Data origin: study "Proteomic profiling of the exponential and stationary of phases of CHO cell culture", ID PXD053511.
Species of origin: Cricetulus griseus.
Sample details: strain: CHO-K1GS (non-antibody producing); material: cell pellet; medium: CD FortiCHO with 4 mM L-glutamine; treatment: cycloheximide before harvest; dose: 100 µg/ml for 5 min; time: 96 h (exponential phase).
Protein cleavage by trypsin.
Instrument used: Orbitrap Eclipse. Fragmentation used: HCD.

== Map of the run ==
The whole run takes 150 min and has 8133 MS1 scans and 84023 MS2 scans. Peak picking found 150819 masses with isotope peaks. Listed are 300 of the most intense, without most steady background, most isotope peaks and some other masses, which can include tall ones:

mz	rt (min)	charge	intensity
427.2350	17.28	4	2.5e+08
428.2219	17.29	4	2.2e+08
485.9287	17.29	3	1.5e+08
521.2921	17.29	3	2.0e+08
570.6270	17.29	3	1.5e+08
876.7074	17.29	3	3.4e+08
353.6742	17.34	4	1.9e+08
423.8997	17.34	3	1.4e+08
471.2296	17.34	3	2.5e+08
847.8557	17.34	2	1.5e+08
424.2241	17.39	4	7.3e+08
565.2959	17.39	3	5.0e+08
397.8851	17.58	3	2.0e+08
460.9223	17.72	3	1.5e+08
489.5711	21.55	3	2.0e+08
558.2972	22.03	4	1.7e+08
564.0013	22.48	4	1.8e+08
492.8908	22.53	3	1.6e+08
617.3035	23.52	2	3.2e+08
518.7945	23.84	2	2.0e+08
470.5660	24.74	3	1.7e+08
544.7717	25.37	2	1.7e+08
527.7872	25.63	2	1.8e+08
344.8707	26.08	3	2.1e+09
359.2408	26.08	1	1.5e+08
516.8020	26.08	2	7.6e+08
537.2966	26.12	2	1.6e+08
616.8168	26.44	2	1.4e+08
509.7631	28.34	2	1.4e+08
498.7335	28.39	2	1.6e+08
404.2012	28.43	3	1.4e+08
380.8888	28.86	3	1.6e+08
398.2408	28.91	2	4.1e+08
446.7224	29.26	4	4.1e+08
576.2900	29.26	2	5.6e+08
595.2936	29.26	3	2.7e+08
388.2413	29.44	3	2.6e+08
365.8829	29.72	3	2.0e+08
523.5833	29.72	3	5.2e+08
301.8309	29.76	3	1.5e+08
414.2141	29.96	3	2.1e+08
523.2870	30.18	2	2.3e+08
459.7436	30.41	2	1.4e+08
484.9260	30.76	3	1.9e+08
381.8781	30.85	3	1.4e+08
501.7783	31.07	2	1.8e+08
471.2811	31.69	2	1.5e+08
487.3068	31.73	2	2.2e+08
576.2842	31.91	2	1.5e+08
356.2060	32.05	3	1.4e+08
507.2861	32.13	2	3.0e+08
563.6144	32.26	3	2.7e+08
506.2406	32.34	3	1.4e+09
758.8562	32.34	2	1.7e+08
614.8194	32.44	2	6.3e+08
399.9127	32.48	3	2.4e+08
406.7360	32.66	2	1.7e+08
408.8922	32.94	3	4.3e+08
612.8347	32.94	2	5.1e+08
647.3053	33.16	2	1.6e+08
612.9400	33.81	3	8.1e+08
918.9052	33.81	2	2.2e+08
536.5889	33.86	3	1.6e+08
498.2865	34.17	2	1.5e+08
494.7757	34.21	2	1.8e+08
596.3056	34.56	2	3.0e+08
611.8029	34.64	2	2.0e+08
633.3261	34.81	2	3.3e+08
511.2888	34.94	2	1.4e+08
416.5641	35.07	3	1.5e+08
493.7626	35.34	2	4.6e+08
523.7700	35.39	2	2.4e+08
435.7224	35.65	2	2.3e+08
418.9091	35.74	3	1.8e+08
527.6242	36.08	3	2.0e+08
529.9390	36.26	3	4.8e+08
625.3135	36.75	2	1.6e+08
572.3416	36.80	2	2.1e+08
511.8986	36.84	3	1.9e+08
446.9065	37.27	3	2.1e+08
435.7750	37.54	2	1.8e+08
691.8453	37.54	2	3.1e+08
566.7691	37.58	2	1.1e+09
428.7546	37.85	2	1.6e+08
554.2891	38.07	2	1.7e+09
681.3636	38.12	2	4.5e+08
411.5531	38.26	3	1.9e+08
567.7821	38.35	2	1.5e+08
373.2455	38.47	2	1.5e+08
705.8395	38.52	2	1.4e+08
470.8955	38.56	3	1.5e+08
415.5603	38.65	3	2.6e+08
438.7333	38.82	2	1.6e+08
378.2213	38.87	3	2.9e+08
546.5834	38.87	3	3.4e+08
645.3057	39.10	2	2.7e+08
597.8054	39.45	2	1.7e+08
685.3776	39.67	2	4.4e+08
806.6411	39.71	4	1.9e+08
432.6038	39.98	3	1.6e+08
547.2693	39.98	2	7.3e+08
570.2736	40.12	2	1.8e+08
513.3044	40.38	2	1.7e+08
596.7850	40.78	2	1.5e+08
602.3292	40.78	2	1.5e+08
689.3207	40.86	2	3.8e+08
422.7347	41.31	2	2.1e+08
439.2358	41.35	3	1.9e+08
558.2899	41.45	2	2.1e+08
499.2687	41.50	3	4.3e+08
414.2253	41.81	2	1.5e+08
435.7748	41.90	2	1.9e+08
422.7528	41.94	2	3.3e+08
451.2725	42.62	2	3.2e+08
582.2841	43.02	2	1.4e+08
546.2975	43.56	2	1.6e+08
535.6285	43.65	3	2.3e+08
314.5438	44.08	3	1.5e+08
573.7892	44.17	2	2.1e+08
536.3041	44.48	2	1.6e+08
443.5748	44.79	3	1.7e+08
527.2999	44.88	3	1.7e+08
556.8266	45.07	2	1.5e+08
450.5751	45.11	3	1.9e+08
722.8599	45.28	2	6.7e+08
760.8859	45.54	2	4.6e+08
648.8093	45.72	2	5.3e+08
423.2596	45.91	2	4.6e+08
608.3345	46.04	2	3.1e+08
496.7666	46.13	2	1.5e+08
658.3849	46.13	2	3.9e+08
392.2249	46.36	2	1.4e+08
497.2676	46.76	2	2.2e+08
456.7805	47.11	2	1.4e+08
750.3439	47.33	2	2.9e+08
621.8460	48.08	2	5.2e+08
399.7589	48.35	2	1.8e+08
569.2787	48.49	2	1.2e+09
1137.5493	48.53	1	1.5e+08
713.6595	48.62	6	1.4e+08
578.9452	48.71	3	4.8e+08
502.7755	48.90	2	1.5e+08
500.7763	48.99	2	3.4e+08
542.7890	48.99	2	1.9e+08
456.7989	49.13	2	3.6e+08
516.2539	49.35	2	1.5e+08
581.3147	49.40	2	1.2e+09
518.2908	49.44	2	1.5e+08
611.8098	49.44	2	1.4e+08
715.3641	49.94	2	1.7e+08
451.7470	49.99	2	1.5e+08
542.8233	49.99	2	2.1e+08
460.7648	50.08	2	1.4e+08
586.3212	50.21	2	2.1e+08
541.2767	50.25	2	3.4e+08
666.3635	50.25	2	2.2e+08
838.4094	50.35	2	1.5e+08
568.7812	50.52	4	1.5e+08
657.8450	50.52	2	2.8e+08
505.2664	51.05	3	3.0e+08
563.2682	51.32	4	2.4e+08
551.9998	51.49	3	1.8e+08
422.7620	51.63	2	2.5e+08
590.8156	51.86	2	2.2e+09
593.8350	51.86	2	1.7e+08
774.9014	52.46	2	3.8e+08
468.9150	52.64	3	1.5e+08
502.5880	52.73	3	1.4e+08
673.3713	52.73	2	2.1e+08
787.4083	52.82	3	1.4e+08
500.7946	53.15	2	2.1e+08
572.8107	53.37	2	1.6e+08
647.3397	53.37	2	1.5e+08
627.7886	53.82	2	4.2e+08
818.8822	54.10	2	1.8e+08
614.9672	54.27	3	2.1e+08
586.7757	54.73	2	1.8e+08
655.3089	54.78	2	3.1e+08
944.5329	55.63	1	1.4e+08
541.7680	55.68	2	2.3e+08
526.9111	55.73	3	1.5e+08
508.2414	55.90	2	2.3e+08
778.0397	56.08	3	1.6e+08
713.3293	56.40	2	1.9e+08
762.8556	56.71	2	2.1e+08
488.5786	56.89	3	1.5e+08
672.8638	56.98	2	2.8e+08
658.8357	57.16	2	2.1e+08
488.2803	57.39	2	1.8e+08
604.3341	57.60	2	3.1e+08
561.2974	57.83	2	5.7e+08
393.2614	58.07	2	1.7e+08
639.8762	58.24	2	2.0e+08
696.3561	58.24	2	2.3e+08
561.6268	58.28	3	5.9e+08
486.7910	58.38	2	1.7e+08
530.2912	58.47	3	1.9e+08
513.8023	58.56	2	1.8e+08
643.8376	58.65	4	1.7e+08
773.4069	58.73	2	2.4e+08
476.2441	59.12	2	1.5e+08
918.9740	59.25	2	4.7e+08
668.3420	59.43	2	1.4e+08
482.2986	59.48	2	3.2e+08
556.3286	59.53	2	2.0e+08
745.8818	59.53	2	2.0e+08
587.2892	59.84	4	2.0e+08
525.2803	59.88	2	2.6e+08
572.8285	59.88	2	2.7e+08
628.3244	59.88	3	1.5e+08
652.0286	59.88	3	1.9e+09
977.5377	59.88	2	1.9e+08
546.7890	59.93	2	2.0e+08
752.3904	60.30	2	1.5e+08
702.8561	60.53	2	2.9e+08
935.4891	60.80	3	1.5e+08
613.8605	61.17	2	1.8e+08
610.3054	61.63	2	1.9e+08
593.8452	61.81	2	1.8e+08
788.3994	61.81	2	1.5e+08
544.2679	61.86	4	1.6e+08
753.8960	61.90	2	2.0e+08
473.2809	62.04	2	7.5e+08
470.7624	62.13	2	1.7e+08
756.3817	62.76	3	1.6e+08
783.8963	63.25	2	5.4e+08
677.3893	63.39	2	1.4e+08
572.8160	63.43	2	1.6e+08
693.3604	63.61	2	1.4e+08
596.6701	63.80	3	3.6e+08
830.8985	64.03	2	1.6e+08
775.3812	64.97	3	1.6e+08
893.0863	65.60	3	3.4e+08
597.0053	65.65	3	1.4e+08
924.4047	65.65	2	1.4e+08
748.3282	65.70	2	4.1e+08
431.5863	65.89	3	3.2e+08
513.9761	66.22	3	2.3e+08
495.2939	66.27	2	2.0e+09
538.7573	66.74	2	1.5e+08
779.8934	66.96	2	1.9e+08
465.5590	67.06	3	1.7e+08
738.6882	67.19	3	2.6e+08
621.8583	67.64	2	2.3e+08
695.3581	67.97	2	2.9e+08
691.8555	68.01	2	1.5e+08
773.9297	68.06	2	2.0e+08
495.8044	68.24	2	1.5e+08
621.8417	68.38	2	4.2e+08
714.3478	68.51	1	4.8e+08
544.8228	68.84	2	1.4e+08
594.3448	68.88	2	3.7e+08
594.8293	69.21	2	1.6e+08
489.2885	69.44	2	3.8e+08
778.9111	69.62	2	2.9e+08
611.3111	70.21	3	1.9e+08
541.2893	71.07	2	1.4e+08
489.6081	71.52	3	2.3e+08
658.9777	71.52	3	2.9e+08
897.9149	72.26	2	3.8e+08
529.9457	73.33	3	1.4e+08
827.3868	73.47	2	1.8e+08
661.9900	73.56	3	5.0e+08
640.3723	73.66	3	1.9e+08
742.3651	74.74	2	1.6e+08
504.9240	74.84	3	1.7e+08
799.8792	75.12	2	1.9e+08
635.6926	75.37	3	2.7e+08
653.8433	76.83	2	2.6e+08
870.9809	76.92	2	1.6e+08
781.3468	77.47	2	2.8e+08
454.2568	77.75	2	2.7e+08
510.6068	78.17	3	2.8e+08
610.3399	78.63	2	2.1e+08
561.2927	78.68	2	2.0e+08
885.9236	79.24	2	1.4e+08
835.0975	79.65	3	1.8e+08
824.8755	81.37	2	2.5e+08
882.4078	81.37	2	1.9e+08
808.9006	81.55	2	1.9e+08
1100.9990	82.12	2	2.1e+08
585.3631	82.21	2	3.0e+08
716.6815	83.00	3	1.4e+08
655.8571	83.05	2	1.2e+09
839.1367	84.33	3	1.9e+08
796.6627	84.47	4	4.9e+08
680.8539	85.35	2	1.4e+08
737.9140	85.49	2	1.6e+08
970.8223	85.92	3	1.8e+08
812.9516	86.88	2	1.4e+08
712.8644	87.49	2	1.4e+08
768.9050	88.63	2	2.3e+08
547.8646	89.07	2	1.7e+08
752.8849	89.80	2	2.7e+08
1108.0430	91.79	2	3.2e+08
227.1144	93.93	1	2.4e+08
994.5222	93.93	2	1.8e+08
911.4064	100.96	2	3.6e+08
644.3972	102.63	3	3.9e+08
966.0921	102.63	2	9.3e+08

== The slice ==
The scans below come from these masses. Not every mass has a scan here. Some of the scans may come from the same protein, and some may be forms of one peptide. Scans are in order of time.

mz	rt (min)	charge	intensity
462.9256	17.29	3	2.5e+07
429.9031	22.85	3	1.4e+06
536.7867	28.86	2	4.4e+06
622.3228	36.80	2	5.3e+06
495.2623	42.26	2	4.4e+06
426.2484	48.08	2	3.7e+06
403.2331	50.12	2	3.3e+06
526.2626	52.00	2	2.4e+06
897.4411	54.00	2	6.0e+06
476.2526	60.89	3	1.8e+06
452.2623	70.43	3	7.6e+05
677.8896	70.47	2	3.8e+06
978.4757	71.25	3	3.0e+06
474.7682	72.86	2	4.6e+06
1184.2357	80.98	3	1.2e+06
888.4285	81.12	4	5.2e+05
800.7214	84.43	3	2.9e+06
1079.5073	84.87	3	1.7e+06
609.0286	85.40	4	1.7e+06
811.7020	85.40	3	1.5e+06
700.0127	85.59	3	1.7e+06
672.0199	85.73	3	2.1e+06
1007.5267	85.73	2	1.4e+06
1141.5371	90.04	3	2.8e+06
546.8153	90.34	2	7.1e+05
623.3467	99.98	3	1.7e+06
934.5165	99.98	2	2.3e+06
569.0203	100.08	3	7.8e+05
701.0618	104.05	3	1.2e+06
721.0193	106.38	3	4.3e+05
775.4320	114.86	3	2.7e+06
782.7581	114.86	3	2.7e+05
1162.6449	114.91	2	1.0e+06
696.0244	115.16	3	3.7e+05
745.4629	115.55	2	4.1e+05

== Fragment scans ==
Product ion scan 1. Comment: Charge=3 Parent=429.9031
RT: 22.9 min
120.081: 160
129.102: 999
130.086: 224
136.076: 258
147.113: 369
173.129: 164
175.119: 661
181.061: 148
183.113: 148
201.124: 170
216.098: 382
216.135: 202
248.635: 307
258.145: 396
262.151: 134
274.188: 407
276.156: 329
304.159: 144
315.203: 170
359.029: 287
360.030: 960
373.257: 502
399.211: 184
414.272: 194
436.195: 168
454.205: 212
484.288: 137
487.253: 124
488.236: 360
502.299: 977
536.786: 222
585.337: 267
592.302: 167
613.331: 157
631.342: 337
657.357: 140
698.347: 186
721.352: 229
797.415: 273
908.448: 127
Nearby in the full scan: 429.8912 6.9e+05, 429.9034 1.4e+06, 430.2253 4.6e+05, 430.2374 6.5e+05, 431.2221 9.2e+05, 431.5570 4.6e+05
Proposed peptide: SKVVNEEEVVR
How sure: confident
Also possible: none in contention
Fragment matches:
y1 175.119
b2 216.135
y2 274.188
b3 315.203
y3 373.257
b4 414.272
y4-18 484.288
y8^2 487.253
y4 502.299
y9^2 536.786
y5-18 613.331
y5 631.342
b6 657.357

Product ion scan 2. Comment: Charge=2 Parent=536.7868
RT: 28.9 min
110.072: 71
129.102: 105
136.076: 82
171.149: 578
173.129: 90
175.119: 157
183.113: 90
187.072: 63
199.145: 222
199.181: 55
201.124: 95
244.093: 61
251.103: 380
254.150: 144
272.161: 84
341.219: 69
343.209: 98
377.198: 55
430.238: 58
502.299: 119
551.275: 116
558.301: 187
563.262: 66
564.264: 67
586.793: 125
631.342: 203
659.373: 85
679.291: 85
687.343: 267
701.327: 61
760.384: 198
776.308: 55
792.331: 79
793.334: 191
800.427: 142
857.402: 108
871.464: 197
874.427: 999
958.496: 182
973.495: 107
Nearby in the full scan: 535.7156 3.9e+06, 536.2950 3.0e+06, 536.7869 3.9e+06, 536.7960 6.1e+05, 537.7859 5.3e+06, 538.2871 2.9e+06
Relative to scan 1, this peptide measures about 215.13 Da lighter. The peaks in common include scan 1's y1, y4 and y5. Shifted by that mass: scan 1's b4 to 199.145 (b2 here).
Proposed peptide: VVNEEEVVR
How sure: confident
Also possible: none in contention
Fragment matches:
a2 171.149
y1 175.119
b2 199.145
internal-NE 244.093
y4 502.299
y5 631.342
y6 760.384
y7-17 857.402
y7 874.427
y8 973.495
Probably mixed in: ISALESQPAR (2+), giving b2 201.124, b3 272.161, y3 343.209, y5 558.301, y6 687.343, y7 800.427, y8 871.464, y9 958.496

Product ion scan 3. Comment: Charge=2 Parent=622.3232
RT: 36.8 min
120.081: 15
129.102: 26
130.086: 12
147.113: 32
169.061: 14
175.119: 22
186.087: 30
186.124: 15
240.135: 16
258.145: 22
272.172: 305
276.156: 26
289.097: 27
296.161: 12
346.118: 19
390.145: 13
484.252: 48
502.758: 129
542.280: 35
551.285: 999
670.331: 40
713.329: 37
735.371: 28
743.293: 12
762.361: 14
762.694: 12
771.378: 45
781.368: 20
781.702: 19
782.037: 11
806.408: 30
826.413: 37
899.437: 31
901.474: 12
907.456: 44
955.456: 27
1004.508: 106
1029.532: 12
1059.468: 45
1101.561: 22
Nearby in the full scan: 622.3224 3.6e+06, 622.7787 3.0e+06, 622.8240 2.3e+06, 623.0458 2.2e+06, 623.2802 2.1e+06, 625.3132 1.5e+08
Proposed peptide: AAPPTAGSMAIEK
How sure: confident
Also possible: none in contention
Fragment matches:
y1-18 129.102
y1-17 130.086
y1 147.113
b3 240.135
y2-18 258.145
y2 276.156
internal-PPT 296.161
y10^2 502.758
y11-18^2 542.280
y11^2 551.285
y7 735.371
y8 806.408
y9 907.456
y10 1004.508
y11 1101.561
Probably mixed in: GQC(+57.02)QTWPDPR (2+), giving y1 175.119, b2 186.087, y2 272.172, b3 346.118, y4 484.252, y5 670.331, y6 771.378, y7 899.437, y8 1059.468

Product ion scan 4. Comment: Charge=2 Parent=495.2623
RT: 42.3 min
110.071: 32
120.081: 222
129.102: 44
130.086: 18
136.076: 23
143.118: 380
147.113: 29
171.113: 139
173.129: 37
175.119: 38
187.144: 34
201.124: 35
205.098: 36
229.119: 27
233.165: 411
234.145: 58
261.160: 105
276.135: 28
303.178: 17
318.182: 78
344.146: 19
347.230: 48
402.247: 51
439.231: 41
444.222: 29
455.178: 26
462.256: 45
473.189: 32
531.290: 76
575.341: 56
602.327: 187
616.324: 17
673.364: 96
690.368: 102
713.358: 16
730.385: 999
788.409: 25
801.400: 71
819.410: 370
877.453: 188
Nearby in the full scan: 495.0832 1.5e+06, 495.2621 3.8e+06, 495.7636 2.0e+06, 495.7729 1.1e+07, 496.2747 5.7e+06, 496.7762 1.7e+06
Proposed peptide: AVEDLDLSK
How sure: confident
Also possible: none in contention
Fragment matches:
y1-18 129.102
y1-17 130.086
a2 143.118
y1 147.113
b2 171.113
y2 234.145
internal-VED 344.146
y3 347.230
y4 462.256
internal-EDLD 473.189
y5 575.341
y6 690.368
y7-18 801.400
y7 819.410
Probably mixed in: LFGAAEVQR (2+), giving y1 175.119, b2 261.160, y2 303.178, b3 318.182, y3 402.247, y4 531.290, y5 602.327, y6 673.364, y7 730.385, y8 877.453

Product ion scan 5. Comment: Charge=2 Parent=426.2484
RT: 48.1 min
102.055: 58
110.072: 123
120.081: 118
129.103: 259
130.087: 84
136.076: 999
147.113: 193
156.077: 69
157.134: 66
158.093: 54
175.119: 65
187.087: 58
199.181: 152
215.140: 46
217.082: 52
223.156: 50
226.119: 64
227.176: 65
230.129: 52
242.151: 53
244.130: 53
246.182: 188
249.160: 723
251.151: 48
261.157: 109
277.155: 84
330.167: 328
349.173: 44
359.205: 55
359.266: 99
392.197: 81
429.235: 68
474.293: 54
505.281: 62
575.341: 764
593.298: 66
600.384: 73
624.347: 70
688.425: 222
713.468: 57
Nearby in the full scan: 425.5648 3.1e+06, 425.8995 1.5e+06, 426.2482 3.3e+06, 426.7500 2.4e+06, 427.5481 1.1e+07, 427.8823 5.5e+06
Proposed peptide: YITDIVK
How sure: confident
Also possible: none in contention
Fragment matches:
y1-18 129.103
y1-17 130.087
imm. Y 136.076
y1 147.113
internal-IT 215.140
internal-TD 217.082
y2 246.182
a2 249.160
b2 277.155
internal-ITD 330.167
y3 359.266
internal-TDIV 429.235
y4 474.293
y5 575.341
y6 688.425

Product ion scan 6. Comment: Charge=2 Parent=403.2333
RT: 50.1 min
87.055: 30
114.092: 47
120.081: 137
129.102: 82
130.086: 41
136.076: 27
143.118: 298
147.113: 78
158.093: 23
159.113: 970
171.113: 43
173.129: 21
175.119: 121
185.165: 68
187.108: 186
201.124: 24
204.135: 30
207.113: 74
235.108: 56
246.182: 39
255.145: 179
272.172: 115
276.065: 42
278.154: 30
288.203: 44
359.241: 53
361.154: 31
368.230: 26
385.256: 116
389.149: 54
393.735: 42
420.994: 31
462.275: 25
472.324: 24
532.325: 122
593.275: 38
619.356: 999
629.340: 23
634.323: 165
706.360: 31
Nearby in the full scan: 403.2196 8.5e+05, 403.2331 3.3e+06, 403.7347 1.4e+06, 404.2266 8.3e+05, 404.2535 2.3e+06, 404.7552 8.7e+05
Proposed peptide: SVSFLPR
How sure: confident
Also possible: none in contention
Fragment matches:
imm. F 120.081
y1-17 158.093
a2 159.113
y1 175.119
b2 187.108
internal-SF-28 207.113
internal-SF 235.108
y2-17 255.145
y2 272.172
y3-17 368.230
y3 385.256
y4 532.325
y5 619.356

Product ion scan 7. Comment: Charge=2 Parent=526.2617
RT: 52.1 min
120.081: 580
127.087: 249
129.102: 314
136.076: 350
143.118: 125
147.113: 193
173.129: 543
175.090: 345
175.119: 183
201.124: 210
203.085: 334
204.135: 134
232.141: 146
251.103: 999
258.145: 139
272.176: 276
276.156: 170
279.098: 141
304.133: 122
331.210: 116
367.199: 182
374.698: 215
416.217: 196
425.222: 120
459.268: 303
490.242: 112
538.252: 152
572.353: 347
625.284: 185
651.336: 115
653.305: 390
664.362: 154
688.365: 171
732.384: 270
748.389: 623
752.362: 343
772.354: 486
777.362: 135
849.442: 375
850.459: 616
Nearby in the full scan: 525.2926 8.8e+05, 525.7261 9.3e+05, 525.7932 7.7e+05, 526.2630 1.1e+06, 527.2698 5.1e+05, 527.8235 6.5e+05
Proposed peptide: AMTPIFDEK
How sure: confident
Also possible: none in contention
Fragment matches:
imm. F 120.081
y1-18 129.102
y1 147.113
a2 175.090
b2 203.085
y2-18 258.145
y2 276.156
b3 304.133
y6^2 374.698
y7-18^2 416.217
y7^2 425.222
y4 538.252
y5 651.336
y6 748.389
y7 849.442

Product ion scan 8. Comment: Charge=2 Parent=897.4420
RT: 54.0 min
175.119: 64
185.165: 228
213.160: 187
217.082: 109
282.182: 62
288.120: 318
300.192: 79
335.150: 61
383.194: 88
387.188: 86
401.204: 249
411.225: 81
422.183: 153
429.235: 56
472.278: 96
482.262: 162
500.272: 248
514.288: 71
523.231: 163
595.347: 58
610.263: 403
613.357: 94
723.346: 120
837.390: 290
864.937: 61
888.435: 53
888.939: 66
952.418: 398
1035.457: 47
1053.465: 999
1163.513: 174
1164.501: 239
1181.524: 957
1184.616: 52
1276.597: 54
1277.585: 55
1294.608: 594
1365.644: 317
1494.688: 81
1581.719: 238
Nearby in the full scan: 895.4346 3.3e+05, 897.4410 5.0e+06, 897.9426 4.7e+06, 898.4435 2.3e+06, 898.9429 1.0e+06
Proposed peptide: VLSEALQTDNLSTSC(+57.02)R
How sure: confident
Also possible: none in contention
Fragment matches:
y1 175.119
a2 185.165
b2 213.160
internal-SE 217.082
b3-18 282.182
internal-SEA 288.120
b3 300.192
y2 335.150
internal-LSEA 401.204
b4-18 411.225
y3 422.183
b4 429.235
a5 472.278
b5-18 482.262
b5 500.272
y4 523.231
b6-18 595.347
y5 610.263
b6 613.357
y6 723.346
y7 837.390
prec-18^2 888.435
prec-18^2 M+1 888.939
y8 952.418
y9-18 1035.457
y9 1053.465
y10-18 1163.513
y10-17 1164.501
y10 1181.524
b11 1184.616
y11-18 1276.597
y11-17 1277.585
y11 1294.608
y12 1365.644
y13 1494.688
y14 1581.719

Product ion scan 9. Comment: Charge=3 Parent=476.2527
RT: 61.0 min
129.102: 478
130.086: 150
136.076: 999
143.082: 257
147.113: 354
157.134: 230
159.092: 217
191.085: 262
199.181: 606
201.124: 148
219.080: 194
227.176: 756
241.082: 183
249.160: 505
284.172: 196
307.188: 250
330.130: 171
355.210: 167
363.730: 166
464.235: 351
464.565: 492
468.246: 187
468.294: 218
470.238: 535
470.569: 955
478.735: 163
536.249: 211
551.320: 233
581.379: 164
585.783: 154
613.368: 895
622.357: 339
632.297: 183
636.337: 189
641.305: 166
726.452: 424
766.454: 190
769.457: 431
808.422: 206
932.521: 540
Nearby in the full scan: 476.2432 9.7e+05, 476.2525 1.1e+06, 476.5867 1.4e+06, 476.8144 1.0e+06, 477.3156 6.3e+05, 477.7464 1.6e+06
Proposed peptide: IYSMYSTLLAHK
How sure: confident
Also possible: none in contention
Fragment matches:
y1-18 129.102
y1-17 130.086
imm. Y 136.076
y1 147.113
a2 249.160
y2 284.172
y3 355.210
y4 468.294
y5 581.379
y7 769.457
y8 932.521

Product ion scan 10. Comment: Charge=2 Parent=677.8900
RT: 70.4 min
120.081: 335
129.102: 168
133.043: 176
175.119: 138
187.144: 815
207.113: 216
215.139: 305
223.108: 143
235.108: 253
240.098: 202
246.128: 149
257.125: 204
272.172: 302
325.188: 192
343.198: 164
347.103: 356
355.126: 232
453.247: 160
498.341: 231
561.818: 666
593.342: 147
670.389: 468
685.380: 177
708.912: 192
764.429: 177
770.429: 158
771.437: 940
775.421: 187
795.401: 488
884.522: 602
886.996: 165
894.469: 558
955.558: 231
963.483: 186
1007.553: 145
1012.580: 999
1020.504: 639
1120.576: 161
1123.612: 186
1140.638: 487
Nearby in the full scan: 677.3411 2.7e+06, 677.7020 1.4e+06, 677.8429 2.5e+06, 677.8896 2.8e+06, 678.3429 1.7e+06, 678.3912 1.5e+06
Proposed peptide: TIQGAITGDILPR
How sure: confident
Also possible: none in contention
Fragment matches:
y1 175.119
a2 187.144
b2 215.139
internal-QGA 257.125
y2 272.172
b3-18 325.188
b3 343.198
b5-18 453.247
y4 498.341
y11-18^2 561.818
y6 670.389
y7 771.437
y8 884.522
y9 955.558
y10 1012.580
y11-17 1123.612
y11 1140.638

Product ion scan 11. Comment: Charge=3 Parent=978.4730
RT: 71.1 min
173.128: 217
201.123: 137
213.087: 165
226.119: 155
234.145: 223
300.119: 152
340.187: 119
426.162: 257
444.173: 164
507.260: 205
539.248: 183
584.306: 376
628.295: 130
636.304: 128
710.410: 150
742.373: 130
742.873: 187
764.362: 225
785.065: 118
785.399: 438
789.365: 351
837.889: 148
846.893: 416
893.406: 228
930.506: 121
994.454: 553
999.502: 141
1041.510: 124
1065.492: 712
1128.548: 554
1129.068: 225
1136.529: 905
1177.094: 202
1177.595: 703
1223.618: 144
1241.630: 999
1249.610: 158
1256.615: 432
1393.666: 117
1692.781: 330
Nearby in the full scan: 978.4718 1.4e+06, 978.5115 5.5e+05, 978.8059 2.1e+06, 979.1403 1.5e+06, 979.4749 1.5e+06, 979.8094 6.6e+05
Proposed peptide: SLSDEKEPLEIPDSGSIAATEQEC(+57.02)ISK
How sure: confident
Also possible: none in contention
Fragment matches:
a2 173.128
b2 201.123
internal-PD 213.087
y2 234.145
internal-PDS 300.119
internal-EPL 340.187
internal-PDSGS 444.173
y4 507.260
y5 636.304
y6 764.362
b7 789.365
y16-18^2 837.889
y16^2 846.893
y7 893.406
y8 994.454
b9 999.502
y9 1065.492
b10 1128.548
y10 1136.529
b11-18 1223.618
b11 1241.630
y11 1249.610
y13 1393.666
y16 1692.781

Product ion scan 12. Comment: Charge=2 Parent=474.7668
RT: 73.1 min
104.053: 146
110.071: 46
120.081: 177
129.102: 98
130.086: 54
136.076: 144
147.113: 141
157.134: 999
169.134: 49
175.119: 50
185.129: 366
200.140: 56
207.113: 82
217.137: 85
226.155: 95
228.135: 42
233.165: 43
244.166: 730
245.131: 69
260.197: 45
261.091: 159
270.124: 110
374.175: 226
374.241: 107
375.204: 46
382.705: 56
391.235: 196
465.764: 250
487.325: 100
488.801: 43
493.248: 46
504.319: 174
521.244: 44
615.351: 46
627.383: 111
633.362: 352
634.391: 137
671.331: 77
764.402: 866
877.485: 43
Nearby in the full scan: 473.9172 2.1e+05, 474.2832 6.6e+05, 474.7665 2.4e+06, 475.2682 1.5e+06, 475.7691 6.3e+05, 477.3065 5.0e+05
Proposed peptide: ALMELFPK
How sure: confident
Also possible: none in contention
Fragment matches:
imm. M 104.053
imm. F 120.081
y1-18 129.102
y1-17 130.086
y1 147.113
a2 157.134
b2 185.129
internal-LM-28 217.137
y2-18 226.155
y2 244.166
internal-LM 245.131
internal-ME 261.091
internal-LME 374.175
y6^2 382.705
y3 391.235
prec-18^2 465.764
y4 504.319
internal-MELF 521.244
y5-18 615.351
y5 633.362
y6 764.402
y7 877.485

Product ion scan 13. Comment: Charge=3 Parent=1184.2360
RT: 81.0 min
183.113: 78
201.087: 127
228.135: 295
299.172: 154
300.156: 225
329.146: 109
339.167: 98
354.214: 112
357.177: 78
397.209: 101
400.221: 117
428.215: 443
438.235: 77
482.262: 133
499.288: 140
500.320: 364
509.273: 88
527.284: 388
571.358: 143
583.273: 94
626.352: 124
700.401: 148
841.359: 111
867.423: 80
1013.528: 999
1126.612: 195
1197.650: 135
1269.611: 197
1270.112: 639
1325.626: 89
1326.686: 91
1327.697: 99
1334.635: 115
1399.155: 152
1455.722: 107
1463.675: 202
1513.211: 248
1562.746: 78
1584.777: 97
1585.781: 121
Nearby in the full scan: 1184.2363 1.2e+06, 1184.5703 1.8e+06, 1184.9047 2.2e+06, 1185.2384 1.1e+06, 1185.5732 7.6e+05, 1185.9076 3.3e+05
Proposed peptide: GAVAEVVEEEPAVEADEELEEEALPTDEAPQKK
How sure: probable
Also possible: none in contention
Fragment matches:
internal-AE 201.087
b3 228.135
b4 299.172
internal-VAE 300.156
internal-PQK 354.214
internal-EPAV 397.209
a5 400.221
b5 428.215
a6 499.288
y4 500.320
b6-18 509.273
b6 527.284
y5 571.358
internal-PAVEAD 583.273
b7 626.352
y6 700.401
y9 1013.528
y10 1126.612
y11 1197.650
y23^2 1269.611
y24-17^2 1325.626
y12 1326.686
y12 M+1 1327.697
y13 1455.722
y14 1584.777
y14 M+1 1585.781

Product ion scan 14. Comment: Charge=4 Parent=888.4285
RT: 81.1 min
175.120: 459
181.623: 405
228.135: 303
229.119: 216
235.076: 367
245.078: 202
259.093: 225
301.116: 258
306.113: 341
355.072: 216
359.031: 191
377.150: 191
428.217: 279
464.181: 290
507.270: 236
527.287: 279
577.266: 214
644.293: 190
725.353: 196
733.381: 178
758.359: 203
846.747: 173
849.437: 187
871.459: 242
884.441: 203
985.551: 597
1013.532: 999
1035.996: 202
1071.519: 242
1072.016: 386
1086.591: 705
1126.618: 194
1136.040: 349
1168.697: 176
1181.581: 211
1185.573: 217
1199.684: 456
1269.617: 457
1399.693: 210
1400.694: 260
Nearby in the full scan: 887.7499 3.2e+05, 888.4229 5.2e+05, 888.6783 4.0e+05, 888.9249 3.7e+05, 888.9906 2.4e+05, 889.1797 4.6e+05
Same neutral mass as scan 13, at another charge and at about the same time. Recurring here: scan 13's b3, b5, b6, y9, y10 and y23^2.
Proposed peptide: GAVAEVVEEEPAVEADEELEEEALPTDEAPQKK
How sure: probable
Also possible: none in contention
Fragment matches:
b3 228.135
b5 428.217
y9^2 507.270
b6 527.287
y23^3 846.747
y15^2 849.437
b9 884.441
y9 1013.532
y18^2 1035.996
y19^2 1071.519
y19^2 M+1 1072.016
y10 1126.618
y20^2 1136.040
b12 1181.581
y21^2 1185.573
y23^2 1269.617

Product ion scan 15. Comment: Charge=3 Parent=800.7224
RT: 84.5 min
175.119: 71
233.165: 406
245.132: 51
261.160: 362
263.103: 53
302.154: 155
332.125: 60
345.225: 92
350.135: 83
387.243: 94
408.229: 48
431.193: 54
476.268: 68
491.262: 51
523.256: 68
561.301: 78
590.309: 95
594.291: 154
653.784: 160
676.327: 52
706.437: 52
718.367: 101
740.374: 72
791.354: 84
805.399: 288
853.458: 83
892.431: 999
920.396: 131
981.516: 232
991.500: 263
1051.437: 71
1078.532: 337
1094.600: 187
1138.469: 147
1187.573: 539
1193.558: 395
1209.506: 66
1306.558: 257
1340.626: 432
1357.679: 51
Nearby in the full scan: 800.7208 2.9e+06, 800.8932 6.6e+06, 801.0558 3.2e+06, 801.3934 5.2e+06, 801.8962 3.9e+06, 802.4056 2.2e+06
Proposed peptide: ILNHFDIQLPASMEDDGLSER
How sure: confident
Also possible: none in contention
Fragment matches:
y1 175.119
b8^2 491.262
y5 561.301
y12^2 653.784
y6 676.327
b6 740.374
y7 791.354
b14^2 805.399
b7 853.458
y8 920.396
b8 981.516
y9 1051.437
b9 1094.600
y10 1138.469
y11 1209.506
y12 1306.558
Probably mixed in: FLFDSVSSQNMGLR (2+), giving b2 261.160, y3 345.225, b3 408.229, y4 476.268, b4 523.256, y5 590.309, y6 718.367, y8 892.431, y9 991.500, y10 1078.532, y11 1193.558, y12 1340.626

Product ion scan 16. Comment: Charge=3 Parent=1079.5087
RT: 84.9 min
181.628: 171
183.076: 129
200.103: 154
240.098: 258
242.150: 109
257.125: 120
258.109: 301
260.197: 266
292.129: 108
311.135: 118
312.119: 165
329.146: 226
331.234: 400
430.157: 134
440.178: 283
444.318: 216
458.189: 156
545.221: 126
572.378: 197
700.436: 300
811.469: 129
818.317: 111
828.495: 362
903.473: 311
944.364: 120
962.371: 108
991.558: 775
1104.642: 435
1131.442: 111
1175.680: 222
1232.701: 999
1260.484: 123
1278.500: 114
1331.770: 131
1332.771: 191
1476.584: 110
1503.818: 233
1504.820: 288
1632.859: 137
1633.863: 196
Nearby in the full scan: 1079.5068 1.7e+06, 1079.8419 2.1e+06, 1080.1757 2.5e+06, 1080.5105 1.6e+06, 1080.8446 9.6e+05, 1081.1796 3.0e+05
Proposed peptide: EAEQSTGDGSWEQAQEGDVGALYQQQLALK
How sure: confident
Also possible: none in contention
Fragment matches:
b2-18 183.076
internal-QA 200.103
internal-EQ-18 240.098
internal-QL 242.150
internal-QQ 257.125
internal-EQ 258.109
y2 260.197
internal-YQ 292.129
internal-AEQ-18 311.135
b3-18 312.119
internal-AEQ 329.146
y3 331.234
internal-QEGD 430.157
b4-18 440.178
y4 444.318
b4 458.189
b5 545.221
y5 572.378
y6 700.436
y7-17 811.469
b8 818.317
y7 828.495
b10-18 944.364
b10 962.371
y8 991.558
y9 1104.642
y10 1175.680
y11 1232.701
y12 1331.770
y12 M+1 1332.771
b14 1476.584
y14 1503.818
y14 M+1 1504.820
y15 1632.859
y15 M+1 1633.863

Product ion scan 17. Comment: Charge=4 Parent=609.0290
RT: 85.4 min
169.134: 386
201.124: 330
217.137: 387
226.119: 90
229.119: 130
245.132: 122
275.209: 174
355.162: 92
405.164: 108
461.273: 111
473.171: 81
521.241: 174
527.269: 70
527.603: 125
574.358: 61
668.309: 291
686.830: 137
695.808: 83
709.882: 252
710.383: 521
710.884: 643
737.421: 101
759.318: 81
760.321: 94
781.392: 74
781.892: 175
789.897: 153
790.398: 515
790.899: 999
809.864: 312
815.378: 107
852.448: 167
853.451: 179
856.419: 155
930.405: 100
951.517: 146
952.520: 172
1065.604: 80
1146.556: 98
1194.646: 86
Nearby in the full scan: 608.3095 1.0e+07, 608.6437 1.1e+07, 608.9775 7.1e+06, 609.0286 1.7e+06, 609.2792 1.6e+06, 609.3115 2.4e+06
Proposed peptide: DLVQLTHSHDPEMDFFENMK
How sure: probable
Also possible: none in contention
Fragment matches:
a2 201.124
b2 229.119
internal-DPEM 473.171
y4 521.241
y5 668.309
b12^2 686.830
b14^2 809.864
y6 815.378
y7 930.405
b10 1146.556
Probably mixed in: LMC(+57.02)PQEIVDYIADKK (3+), giving b2 245.132, y2 275.209, b3 405.164, y4 461.273, y5 574.358, y6 737.421, b6 759.318, y7 852.448, y8 951.517

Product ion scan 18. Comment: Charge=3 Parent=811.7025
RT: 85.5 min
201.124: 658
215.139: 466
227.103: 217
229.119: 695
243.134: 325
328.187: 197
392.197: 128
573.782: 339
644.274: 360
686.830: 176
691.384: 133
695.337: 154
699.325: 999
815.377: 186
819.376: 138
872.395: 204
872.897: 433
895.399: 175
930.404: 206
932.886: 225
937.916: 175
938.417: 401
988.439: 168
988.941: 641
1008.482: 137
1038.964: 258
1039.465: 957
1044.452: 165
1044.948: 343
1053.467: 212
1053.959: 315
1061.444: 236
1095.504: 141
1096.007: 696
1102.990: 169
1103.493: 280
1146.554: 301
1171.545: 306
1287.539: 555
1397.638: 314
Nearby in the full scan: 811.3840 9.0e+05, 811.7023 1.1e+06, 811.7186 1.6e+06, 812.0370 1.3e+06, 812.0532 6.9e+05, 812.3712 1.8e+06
Same neutral mass as scan 17, at another charge and at about the same time. Shared peaks include scan 17's b2, b10, b12^2, y6 and y7.
Proposed peptide: DLVQLTHSHDPEMDFFENMK
How sure: probable
Also possible: none in contention
Fragment matches:
a2 201.124
b2 229.119
b3 328.187
y3 392.197
b10^2 573.782
y10^2 644.274
b12^2 686.830
y6 815.377
y7 930.404
y15^2 932.886
y17-18^2 1044.452
y17-17^2 1044.948
y17^2 1053.467
y8 1061.444
y18^2 1102.990
y18^2 M+1 1103.493
b10 1146.554
y10 1287.539

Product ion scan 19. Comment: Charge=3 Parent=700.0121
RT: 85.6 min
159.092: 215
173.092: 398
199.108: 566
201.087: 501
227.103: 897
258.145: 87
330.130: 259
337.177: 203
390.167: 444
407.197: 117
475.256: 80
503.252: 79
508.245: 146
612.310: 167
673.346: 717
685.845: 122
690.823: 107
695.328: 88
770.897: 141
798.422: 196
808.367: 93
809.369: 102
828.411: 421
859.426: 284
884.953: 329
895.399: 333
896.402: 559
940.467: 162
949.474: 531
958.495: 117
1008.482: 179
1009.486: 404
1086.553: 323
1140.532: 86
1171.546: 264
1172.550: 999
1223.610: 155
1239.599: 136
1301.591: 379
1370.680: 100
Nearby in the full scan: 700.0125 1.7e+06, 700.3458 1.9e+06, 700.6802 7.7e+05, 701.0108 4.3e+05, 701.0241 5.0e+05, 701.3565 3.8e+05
Proposed peptide: AEEIDAVFHGAVWPQIC(+57.02)R
How sure: confident
Also possible: none in contention
Fragment matches:
imm. W 159.092
a2 173.092
b2 201.087
b3 330.130
y5^2 337.177
y10^2 612.310
y5 673.346
y11^2 685.845
y13^2 770.897
y14^2 828.411
y6 859.426
y15^2 884.953
y16-18^2 940.467
y16^2 949.474
y7 958.495
y9 1086.553
b11 1140.532
y10 1223.610
b12 1239.599
y11 1370.680

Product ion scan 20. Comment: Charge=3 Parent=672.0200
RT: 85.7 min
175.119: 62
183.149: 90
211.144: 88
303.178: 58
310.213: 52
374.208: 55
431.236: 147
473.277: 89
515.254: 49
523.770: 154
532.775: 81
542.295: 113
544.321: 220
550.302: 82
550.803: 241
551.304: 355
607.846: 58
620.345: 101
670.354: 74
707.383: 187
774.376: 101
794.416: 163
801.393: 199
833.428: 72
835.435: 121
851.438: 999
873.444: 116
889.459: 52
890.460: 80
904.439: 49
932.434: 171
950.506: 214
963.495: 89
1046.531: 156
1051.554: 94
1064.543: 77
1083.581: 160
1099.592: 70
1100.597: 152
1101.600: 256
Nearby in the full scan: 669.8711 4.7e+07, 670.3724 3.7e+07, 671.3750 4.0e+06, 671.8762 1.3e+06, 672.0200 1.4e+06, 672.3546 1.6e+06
Proposed peptide: YPLVFSQQTVGSYLQQR
How sure: confident
Also possible: none in contention
Fragment matches:
y1 175.119
internal-PL-28 183.149
internal-PL 211.144
y2 303.178
internal-PLV 310.213
b3 374.208
y3 431.236
b4 473.277
y4 544.321
b5 620.345
b6 707.383
y6 794.416
y7-18 833.428
b7 835.435
y7 851.438
y8 950.506
b8 963.495
b9-18 1046.531
y9 1051.554
b9 1064.543
Probably mixed in: ERAEALMMPLVDQLENR (3+), giving b6 670.354, y6 774.376, b7 801.393, y7 873.444, b8 932.434, y9 1083.581

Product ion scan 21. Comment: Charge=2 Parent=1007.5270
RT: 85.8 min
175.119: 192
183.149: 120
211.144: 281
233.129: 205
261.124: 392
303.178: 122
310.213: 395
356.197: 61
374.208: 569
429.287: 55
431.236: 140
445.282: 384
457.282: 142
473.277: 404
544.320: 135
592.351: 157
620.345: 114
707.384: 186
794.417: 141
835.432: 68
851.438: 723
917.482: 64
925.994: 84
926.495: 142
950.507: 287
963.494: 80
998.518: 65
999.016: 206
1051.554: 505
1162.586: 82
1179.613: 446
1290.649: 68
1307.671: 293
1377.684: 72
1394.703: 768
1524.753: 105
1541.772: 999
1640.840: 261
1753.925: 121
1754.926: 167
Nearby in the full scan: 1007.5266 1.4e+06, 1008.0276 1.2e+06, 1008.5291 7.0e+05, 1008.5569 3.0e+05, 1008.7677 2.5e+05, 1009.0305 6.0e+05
Same neutral mass as scan 20, at another charge and at about the same time. Recurring here: that scan's y1, y2, y3, y4, y6, y7, y8 and y9.
Proposed peptide: YPLVFSQQTVGSYLQQR
How sure: confident
Also possible: none in contention
Fragment matches:
y1 175.119
internal-PL-28 183.149
internal-PL 211.144
a2 233.129
b2 261.124
y2 303.178
internal-PLV 310.213
b3-18 356.197
b3 374.208
y3 431.236
a4 445.282
internal-PLVF 457.282
b4 473.277
y4 544.320
a5 592.351
b5 620.345
b6 707.384
y6 794.417
b7 835.432
y7 851.438
y16-17^2 917.482
y16^2 925.994
y16^2 M+1 926.495
y8 950.507
b8 963.494
prec-18^2 998.518
prec-17^2 999.016
y9 1051.554
y10-17 1162.586
y10 1179.613
b12-17 1290.649
b12 1307.671
y12-17 1377.684
y12 1394.703
y13-17 1524.753
y13 1541.772
y14 1640.840
y15 1753.925
y15 M+1 1754.926

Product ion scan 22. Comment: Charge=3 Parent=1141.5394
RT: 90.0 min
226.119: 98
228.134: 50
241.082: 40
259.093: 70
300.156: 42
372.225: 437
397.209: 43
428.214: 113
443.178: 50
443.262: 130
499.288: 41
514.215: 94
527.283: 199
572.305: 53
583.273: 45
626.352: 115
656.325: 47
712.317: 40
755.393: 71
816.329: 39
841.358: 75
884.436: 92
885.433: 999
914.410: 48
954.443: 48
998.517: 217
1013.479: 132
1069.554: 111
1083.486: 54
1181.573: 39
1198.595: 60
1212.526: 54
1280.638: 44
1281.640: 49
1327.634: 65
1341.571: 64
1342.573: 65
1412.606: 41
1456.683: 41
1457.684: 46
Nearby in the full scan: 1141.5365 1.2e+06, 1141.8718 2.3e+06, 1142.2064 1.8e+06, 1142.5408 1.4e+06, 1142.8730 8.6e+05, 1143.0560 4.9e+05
Against scan 14, the neutral mass is about 128.09 Da lighter. The peaks in common include that scan's b3, b5, b6, b9 and b12. Moved by the same mass: that scan's y9 to 885.433 (y8 here), y10 to 998.517 (y9 here).
Proposed peptide: GAVAEVVEEEPAVEADEELEEEALPTDEAPQK
How sure: confident
Also possible: none in contention
Fragment matches:
internal-PQ 226.119
b3 228.134
internal-EE-18 241.082
internal-EE 259.093
internal-VAE 300.156
y3 372.225
internal-EPAV 397.209
b5 428.214
internal-PTDE 443.178
y4 443.262
a6 499.288
internal-PTDEA 514.215
b6 527.283
y5 572.305
internal-PAVEAD 583.273
b7 626.352
b8 755.393
b9 884.436
y8 885.433
y9 998.517
b10 1013.479
y10 1069.554
b12 1181.573
y11 1198.595
b13 1280.638
b13 M+1 1281.640
y12 1327.634
y13 1456.683
y13 M+1 1457.684

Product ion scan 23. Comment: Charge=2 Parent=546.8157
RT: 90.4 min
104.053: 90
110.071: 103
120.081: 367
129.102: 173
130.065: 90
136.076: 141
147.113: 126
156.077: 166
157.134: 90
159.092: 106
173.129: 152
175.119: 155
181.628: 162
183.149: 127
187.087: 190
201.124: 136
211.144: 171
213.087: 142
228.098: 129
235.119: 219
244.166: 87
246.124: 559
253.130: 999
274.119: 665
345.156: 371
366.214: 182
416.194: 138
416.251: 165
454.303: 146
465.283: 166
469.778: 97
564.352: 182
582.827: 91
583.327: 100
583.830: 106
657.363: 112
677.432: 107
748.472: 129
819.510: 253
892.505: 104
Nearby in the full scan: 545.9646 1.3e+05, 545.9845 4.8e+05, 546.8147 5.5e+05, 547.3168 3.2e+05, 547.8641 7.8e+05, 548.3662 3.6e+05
Proposed peptide: SWAALVVLPH
How sure: confident
Also possible: none in contention
Fragment matches:
imm. H 110.071
y1 156.077
imm. W 159.092
internal-LP-28 183.149
internal-LP 211.144
y2-18 235.119
a2 246.124
y2 253.130
b2 274.119
b3 345.156
y3 366.214
b4 416.194
y4 465.283
y5 564.352
y6 677.432
y7 748.472
y8 819.510

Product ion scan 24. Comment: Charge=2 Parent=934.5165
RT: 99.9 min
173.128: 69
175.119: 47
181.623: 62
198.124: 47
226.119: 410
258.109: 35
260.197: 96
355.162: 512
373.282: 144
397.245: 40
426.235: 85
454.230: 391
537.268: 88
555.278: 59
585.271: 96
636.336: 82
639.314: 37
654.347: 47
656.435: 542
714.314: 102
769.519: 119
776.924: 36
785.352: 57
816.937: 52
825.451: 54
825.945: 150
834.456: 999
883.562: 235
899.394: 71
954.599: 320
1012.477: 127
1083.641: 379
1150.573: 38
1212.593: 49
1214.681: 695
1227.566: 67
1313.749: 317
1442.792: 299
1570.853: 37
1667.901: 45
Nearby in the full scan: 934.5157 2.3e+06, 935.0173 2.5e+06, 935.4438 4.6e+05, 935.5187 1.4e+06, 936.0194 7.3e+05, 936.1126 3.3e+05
Proposed peptide: SLPQEVMEANLPSVLLK
How sure: confident
Also possible: none in contention
Fragment matches:
a2 173.128
internal-PQ-28 198.124
internal-PQ 226.119
internal-QE 258.109
y2 260.197
internal-PQE 355.162
y3 373.282
internal-LPSV 397.245
b4 426.235
internal-PQEV 454.230
b5-18 537.268
b5 555.278
internal-PQEVM 585.271
b6-18 636.336
b6 654.347
y6 656.435
internal-PQEVME 714.314
y7 769.519
y14-18^2 776.924
y15-18^2 825.451
y15-17^2 825.945
y15^2 834.456
y8 883.562
y9 954.599
y10 1083.641
b11 1212.593
y11 1214.681
y12 1313.749
y13 1442.792
y14 1570.853
y15 1667.901

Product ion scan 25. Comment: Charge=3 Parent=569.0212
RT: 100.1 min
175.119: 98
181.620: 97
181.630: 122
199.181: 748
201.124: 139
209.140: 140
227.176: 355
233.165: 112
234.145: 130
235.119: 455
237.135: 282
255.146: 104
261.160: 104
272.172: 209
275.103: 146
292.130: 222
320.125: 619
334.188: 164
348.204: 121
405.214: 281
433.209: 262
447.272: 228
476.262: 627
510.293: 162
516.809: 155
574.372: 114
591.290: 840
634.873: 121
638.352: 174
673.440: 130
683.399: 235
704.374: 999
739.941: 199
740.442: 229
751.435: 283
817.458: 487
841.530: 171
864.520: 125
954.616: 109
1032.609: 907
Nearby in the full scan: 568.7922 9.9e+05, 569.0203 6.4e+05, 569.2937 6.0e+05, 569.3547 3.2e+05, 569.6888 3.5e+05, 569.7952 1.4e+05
Proposed peptide: LILPHVPAILQYLSK
How sure: confident
Also possible: none in contention
Fragment matches:
a2 199.181
b2 227.176
y2 234.145
internal-PHV 334.188
internal-LPH 348.204
internal-LQY 405.214
internal-LPHV 447.272
y4 510.293
y9^2 516.809
b5 574.372
y11^2 634.873
y5 638.352
b6 673.440
y12^2 683.399
y13^2 739.941
y13^2 M+1 740.442
y6 751.435
b8 841.530
y7 864.520
b9 954.616
y9 1032.609

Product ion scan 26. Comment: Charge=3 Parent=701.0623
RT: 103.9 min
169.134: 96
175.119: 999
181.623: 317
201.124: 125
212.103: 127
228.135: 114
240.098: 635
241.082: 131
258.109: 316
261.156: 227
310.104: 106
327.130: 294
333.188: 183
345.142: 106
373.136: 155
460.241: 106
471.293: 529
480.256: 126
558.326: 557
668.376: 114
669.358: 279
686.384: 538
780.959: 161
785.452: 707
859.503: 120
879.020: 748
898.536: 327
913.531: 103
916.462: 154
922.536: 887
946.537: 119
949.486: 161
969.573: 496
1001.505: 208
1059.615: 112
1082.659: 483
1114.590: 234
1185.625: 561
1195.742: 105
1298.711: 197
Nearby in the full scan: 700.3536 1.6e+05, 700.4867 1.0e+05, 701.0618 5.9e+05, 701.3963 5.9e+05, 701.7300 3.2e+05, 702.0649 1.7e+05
Proposed peptide: EQSPVLDHLLAIVQSPLNK
How sure: confident
Also possible: none in contention
Fragment matches:
internal-VQ 228.135
b2-18 240.098
b2-17 241.082
b2 258.109
y2 261.156
b3-18 327.130
b3 345.142
y4 471.293
y5 558.326
y6-18 668.376
y6-17 669.358
y6 686.384
y14^2 780.959
y7 785.452
y16^2 879.020
y8 898.536
y17-18^2 913.531
y17^2 922.536
y9 969.573
b9-18 1001.505
y10 1082.659
b10-18 1114.590
b11-18 1185.625
y11 1195.742
b12-18 1298.711

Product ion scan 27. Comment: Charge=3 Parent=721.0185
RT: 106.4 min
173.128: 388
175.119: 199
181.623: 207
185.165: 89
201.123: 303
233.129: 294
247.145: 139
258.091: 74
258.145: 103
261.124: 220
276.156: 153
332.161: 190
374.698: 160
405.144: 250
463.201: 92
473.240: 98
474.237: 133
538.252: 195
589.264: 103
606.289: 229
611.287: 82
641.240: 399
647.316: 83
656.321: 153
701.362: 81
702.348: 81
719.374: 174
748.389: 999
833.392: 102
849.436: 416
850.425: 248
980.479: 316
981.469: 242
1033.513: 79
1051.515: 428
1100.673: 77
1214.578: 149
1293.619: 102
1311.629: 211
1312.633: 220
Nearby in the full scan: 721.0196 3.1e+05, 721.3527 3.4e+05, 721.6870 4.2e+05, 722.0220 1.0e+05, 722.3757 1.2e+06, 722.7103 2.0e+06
Relative to scan 7, this peptide measures about 1109.52 Da heavier. Recurring here: that scan's y2, y4, y6, y6^2 and y7.
Proposed peptide: SLQNYIMPYAMTPIFDEK
How sure: confident
Also possible: none in contention
Fragment matches:
a2 173.128
b2 201.123
internal-PY-28 233.129
y2-18 258.145
internal-PY 261.124
y2 276.156
internal-PYA 332.161
y6^2 374.698
internal-MPYA 463.201
internal-PIFD 473.240
y4 538.252
b5-17 589.264
b5 606.289
y11-18^2 647.316
y11^2 656.321
b6-18 701.362
b6-17 702.348
b6 719.374
y6 748.389
b7-17 833.392
y7 849.436
y8 980.479
y9-18 1033.513
y9 1051.515
y10 1214.578
y11-18 1293.619
y11 1311.629
y11 M+1 1312.633

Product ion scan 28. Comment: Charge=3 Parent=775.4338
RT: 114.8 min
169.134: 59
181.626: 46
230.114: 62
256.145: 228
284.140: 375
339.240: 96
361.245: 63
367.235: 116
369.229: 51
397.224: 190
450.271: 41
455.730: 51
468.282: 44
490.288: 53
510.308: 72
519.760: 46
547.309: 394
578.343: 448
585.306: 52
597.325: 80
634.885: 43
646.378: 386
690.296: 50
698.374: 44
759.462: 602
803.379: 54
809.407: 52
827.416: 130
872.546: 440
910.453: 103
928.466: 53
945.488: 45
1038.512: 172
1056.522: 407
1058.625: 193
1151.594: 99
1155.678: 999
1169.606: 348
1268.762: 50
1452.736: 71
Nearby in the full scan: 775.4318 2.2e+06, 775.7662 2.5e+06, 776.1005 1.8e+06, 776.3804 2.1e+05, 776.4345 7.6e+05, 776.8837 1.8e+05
Proposed peptide: LGPVTETETQLPWILVGETLK
How sure: confident
Also possible: none in contention
Fragment matches:
internal-TQ 230.114
internal-PW-28 256.145
internal-PW 284.140
a4 339.240
y3 361.245
b4 367.235
internal-LPW 397.224
b5-18 450.271
b5 468.282
y4 490.288
internal-LPWI 510.308
y5 547.309
y10^2 578.343
b6 597.325
y11^2 634.885
y6 646.378
b7 698.374
y7 759.462
b8-18 809.407
b8 827.416
y8 872.546
b9-18 910.453
b9 928.466
b10-18 1038.512
b10 1056.522
y9 1058.625
b11-18 1151.594
y10 1155.678
b11 1169.606
y11 1268.762
b13 1452.736

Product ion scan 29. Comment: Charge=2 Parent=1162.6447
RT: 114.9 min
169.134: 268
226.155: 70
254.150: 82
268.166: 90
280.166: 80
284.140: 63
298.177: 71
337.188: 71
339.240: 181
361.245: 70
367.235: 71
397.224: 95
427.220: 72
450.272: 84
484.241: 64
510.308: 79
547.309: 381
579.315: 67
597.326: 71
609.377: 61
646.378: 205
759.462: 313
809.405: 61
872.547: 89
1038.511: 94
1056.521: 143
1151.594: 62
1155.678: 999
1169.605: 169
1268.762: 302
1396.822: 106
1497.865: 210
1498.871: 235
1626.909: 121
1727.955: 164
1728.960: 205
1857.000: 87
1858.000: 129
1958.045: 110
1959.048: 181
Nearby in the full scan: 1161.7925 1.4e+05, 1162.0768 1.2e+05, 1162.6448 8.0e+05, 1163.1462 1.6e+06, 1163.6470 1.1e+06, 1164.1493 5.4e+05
The same neutral mass as scan 28, in a different charge state and at about the same time. Recurring here: that scan's b11, y3, y5, y6, y7, y8, y10 and y11.
Proposed peptide: LGPVTETETQLPWILVGETLK
How sure: confident
Also possible: none in contention
Fragment matches:
internal-GPV 254.150
b3 268.166
internal-PVT-18 280.166
internal-PW 284.140
internal-PVT 298.177
a4 339.240
y3 361.245
b4 367.235
internal-LPW 397.224
internal-PVTE 427.220
b5-18 450.272
internal-LPWI 510.308
y5 547.309
b6-18 579.315
b6 597.326
internal-PWILV 609.377
y6 646.378
y7 759.462
b8-18 809.405
y8 872.547
b10-18 1038.511
b10 1056.521
b11-18 1151.594
y10 1155.678
b11 1169.605
y11 1268.762
y12 1396.822
y13 1497.865
y13 M+1 1498.871
y14 1626.909
y15 1727.955
y15 M+1 1728.960
y16 1857.000
y16 M+1 1858.000
y17 1958.045
y17 M+1 1959.048

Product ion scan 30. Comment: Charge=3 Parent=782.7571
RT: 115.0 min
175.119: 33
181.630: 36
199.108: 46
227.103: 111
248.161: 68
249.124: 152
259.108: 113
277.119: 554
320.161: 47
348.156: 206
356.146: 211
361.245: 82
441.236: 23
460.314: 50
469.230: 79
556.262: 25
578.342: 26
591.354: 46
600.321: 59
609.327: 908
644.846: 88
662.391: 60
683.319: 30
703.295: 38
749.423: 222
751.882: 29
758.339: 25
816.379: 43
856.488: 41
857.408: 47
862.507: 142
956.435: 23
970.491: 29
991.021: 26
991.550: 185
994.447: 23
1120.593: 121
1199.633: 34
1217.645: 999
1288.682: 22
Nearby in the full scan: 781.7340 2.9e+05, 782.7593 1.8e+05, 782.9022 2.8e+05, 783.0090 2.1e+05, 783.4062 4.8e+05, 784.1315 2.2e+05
Proposed peptide: not identified

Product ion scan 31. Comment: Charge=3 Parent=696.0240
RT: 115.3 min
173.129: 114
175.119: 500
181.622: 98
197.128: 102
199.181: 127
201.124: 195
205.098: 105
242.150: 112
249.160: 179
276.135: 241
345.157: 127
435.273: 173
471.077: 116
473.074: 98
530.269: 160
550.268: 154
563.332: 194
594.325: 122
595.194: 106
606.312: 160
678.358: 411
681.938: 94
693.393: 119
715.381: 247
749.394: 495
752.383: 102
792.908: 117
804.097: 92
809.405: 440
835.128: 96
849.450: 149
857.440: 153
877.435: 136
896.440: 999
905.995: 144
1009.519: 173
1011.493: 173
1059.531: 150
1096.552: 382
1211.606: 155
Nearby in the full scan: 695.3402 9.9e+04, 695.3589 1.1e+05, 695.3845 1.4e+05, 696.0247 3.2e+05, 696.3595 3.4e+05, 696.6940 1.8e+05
Proposed peptide: QLLC(+57.02)TVFQSLSGFESELK
How sure: probable
Also possible: none in contention
Fragment matches:
b2 242.150
b6 715.381
y6 752.383
y7 809.405
y8 896.440
y9 1009.519
b9-18 1059.531
y10 1096.552

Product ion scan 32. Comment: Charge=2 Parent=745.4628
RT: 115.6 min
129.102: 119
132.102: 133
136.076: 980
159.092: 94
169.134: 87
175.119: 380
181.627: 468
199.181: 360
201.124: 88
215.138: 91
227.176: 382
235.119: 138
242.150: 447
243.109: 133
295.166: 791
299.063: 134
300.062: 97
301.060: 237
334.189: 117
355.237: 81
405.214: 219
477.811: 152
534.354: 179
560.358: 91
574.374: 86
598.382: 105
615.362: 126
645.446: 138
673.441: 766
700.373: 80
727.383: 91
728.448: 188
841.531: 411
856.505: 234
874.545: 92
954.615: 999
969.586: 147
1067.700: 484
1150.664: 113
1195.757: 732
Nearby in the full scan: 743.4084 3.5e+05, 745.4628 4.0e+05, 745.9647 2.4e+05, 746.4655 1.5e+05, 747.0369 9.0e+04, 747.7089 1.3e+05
Against scan 25, the neutral mass is about 215.13 Da lighter. The peaks in common include that scan's b2, b5, b6, b8 and b9. Moved by the same mass: scan 25's y4 to 295.166 (y2 here).
Proposed peptide: LILPHVPAILQYL
How sure: confident
Also possible: none in contention
Fragment matches:
y1 132.102
imm. Y 136.076
a2 199.181
b2 227.176
internal-PH 235.119
internal-LQ 242.150
y2 295.166
internal-PHV 334.189
internal-ILQ 355.237
y3-18 405.214
b9^2 477.811
b10^2 534.354
b5 574.374
b11^2 598.382
internal-PHVPAI 615.362
a6 645.446
b6 673.441
b8 841.531
b9 954.615
b10 1067.700
y10 1150.664
b11 1195.757

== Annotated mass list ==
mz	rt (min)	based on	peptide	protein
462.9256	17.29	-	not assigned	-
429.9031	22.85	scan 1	SKVVNEEEVVR	Utp20
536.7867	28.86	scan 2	VVNEEEVVR	Utp20
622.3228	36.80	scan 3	AAPPTAGSMAIEK	Utp20
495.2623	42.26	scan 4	AVEDLDLSK	Utp20
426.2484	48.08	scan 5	YITDIVK	Utp20
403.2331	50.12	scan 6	SVSFLPR	Utp20
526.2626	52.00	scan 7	AMTPIFDEK	Utp20
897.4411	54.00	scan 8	VLSEALQTDNLSTSC(+57.02)R	Utp20
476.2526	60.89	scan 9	IYSMYSTLLAHK	Utp20
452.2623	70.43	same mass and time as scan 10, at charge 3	TIQGAITGDILPR	Utp20
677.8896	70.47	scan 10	TIQGAITGDILPR	Utp20
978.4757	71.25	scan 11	SLSDEKEPLEIPDSGSIAATEQEC(+57.02)ISK	Utp20
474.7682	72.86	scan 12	ALMELFPK	Utp20
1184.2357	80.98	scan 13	GAVAEVVEEEPAVEADEELEEEALPTDEAPQKK	Utp20
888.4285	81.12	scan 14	GAVAEVVEEEPAVEADEELEEEALPTDEAPQKK	Utp20
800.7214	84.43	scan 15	ILNHFDIQLPASMEDDGLSER	Utp20
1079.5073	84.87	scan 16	EAEQSTGDGSWEQAQEGDVGALYQQQLALK	Utp20
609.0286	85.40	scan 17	DLVQLTHSHDPEMDFFENMK	Utp20
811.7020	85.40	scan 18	DLVQLTHSHDPEMDFFENMK	Utp20
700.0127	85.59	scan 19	AEEIDAVFHGAVWPQIC(+57.02)R	Utp20
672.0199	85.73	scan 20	YPLVFSQQTVGSYLQQR	Utp20
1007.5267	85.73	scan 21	YPLVFSQQTVGSYLQQR	Utp20
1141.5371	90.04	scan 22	GAVAEVVEEEPAVEADEELEEEALPTDEAPQK	Utp20
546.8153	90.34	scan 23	SWAALVVLPH	Utp20
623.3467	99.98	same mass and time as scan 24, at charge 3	SLPQEVMEANLPSVLLK	Utp20
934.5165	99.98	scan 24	SLPQEVMEANLPSVLLK	Utp20
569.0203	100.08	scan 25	LILPHVPAILQYLSK	Utp20
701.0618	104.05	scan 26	EQSPVLDHLLAIVQSPLNK	Utp20
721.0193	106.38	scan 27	SLQNYIMPYAMTPIFDEK	Utp20
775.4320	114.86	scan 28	LGPVTETETQLPWILVGETLK	Utp20
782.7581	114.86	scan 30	not assigned	-
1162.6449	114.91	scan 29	LGPVTETETQLPWILVGETLK	Utp20
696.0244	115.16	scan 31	QLLC(+57.02)TVFQSLSGFESELK	Utp20
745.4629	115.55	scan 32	LILPHVPAILQYL	Utp20

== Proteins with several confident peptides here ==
- Scans 1, 2, 3, 4, 5, 6, 7, 8, 9, 10, 11, 12, 13, 14, 15, 16, 17, 18, 19, 20, 21, 22, 23, 24, 25, 26, 27, 28, 29, 31 and 32: 27 peptides of Small subunit processome component 20-like (Utp20, G3H683). These scans cover residues 170-181, 254-274, 347-362, 454-483, 492-510, 518-527, 626-633, 652-672, 780-809, 874-906, 1080-1088, 1174-1191, 1298-1312, 1408-1432, 1560-1579, 1608-1625, 1732-1765, 1776-1788, 1808-1818 and 1831-1847 of its 2786 residues.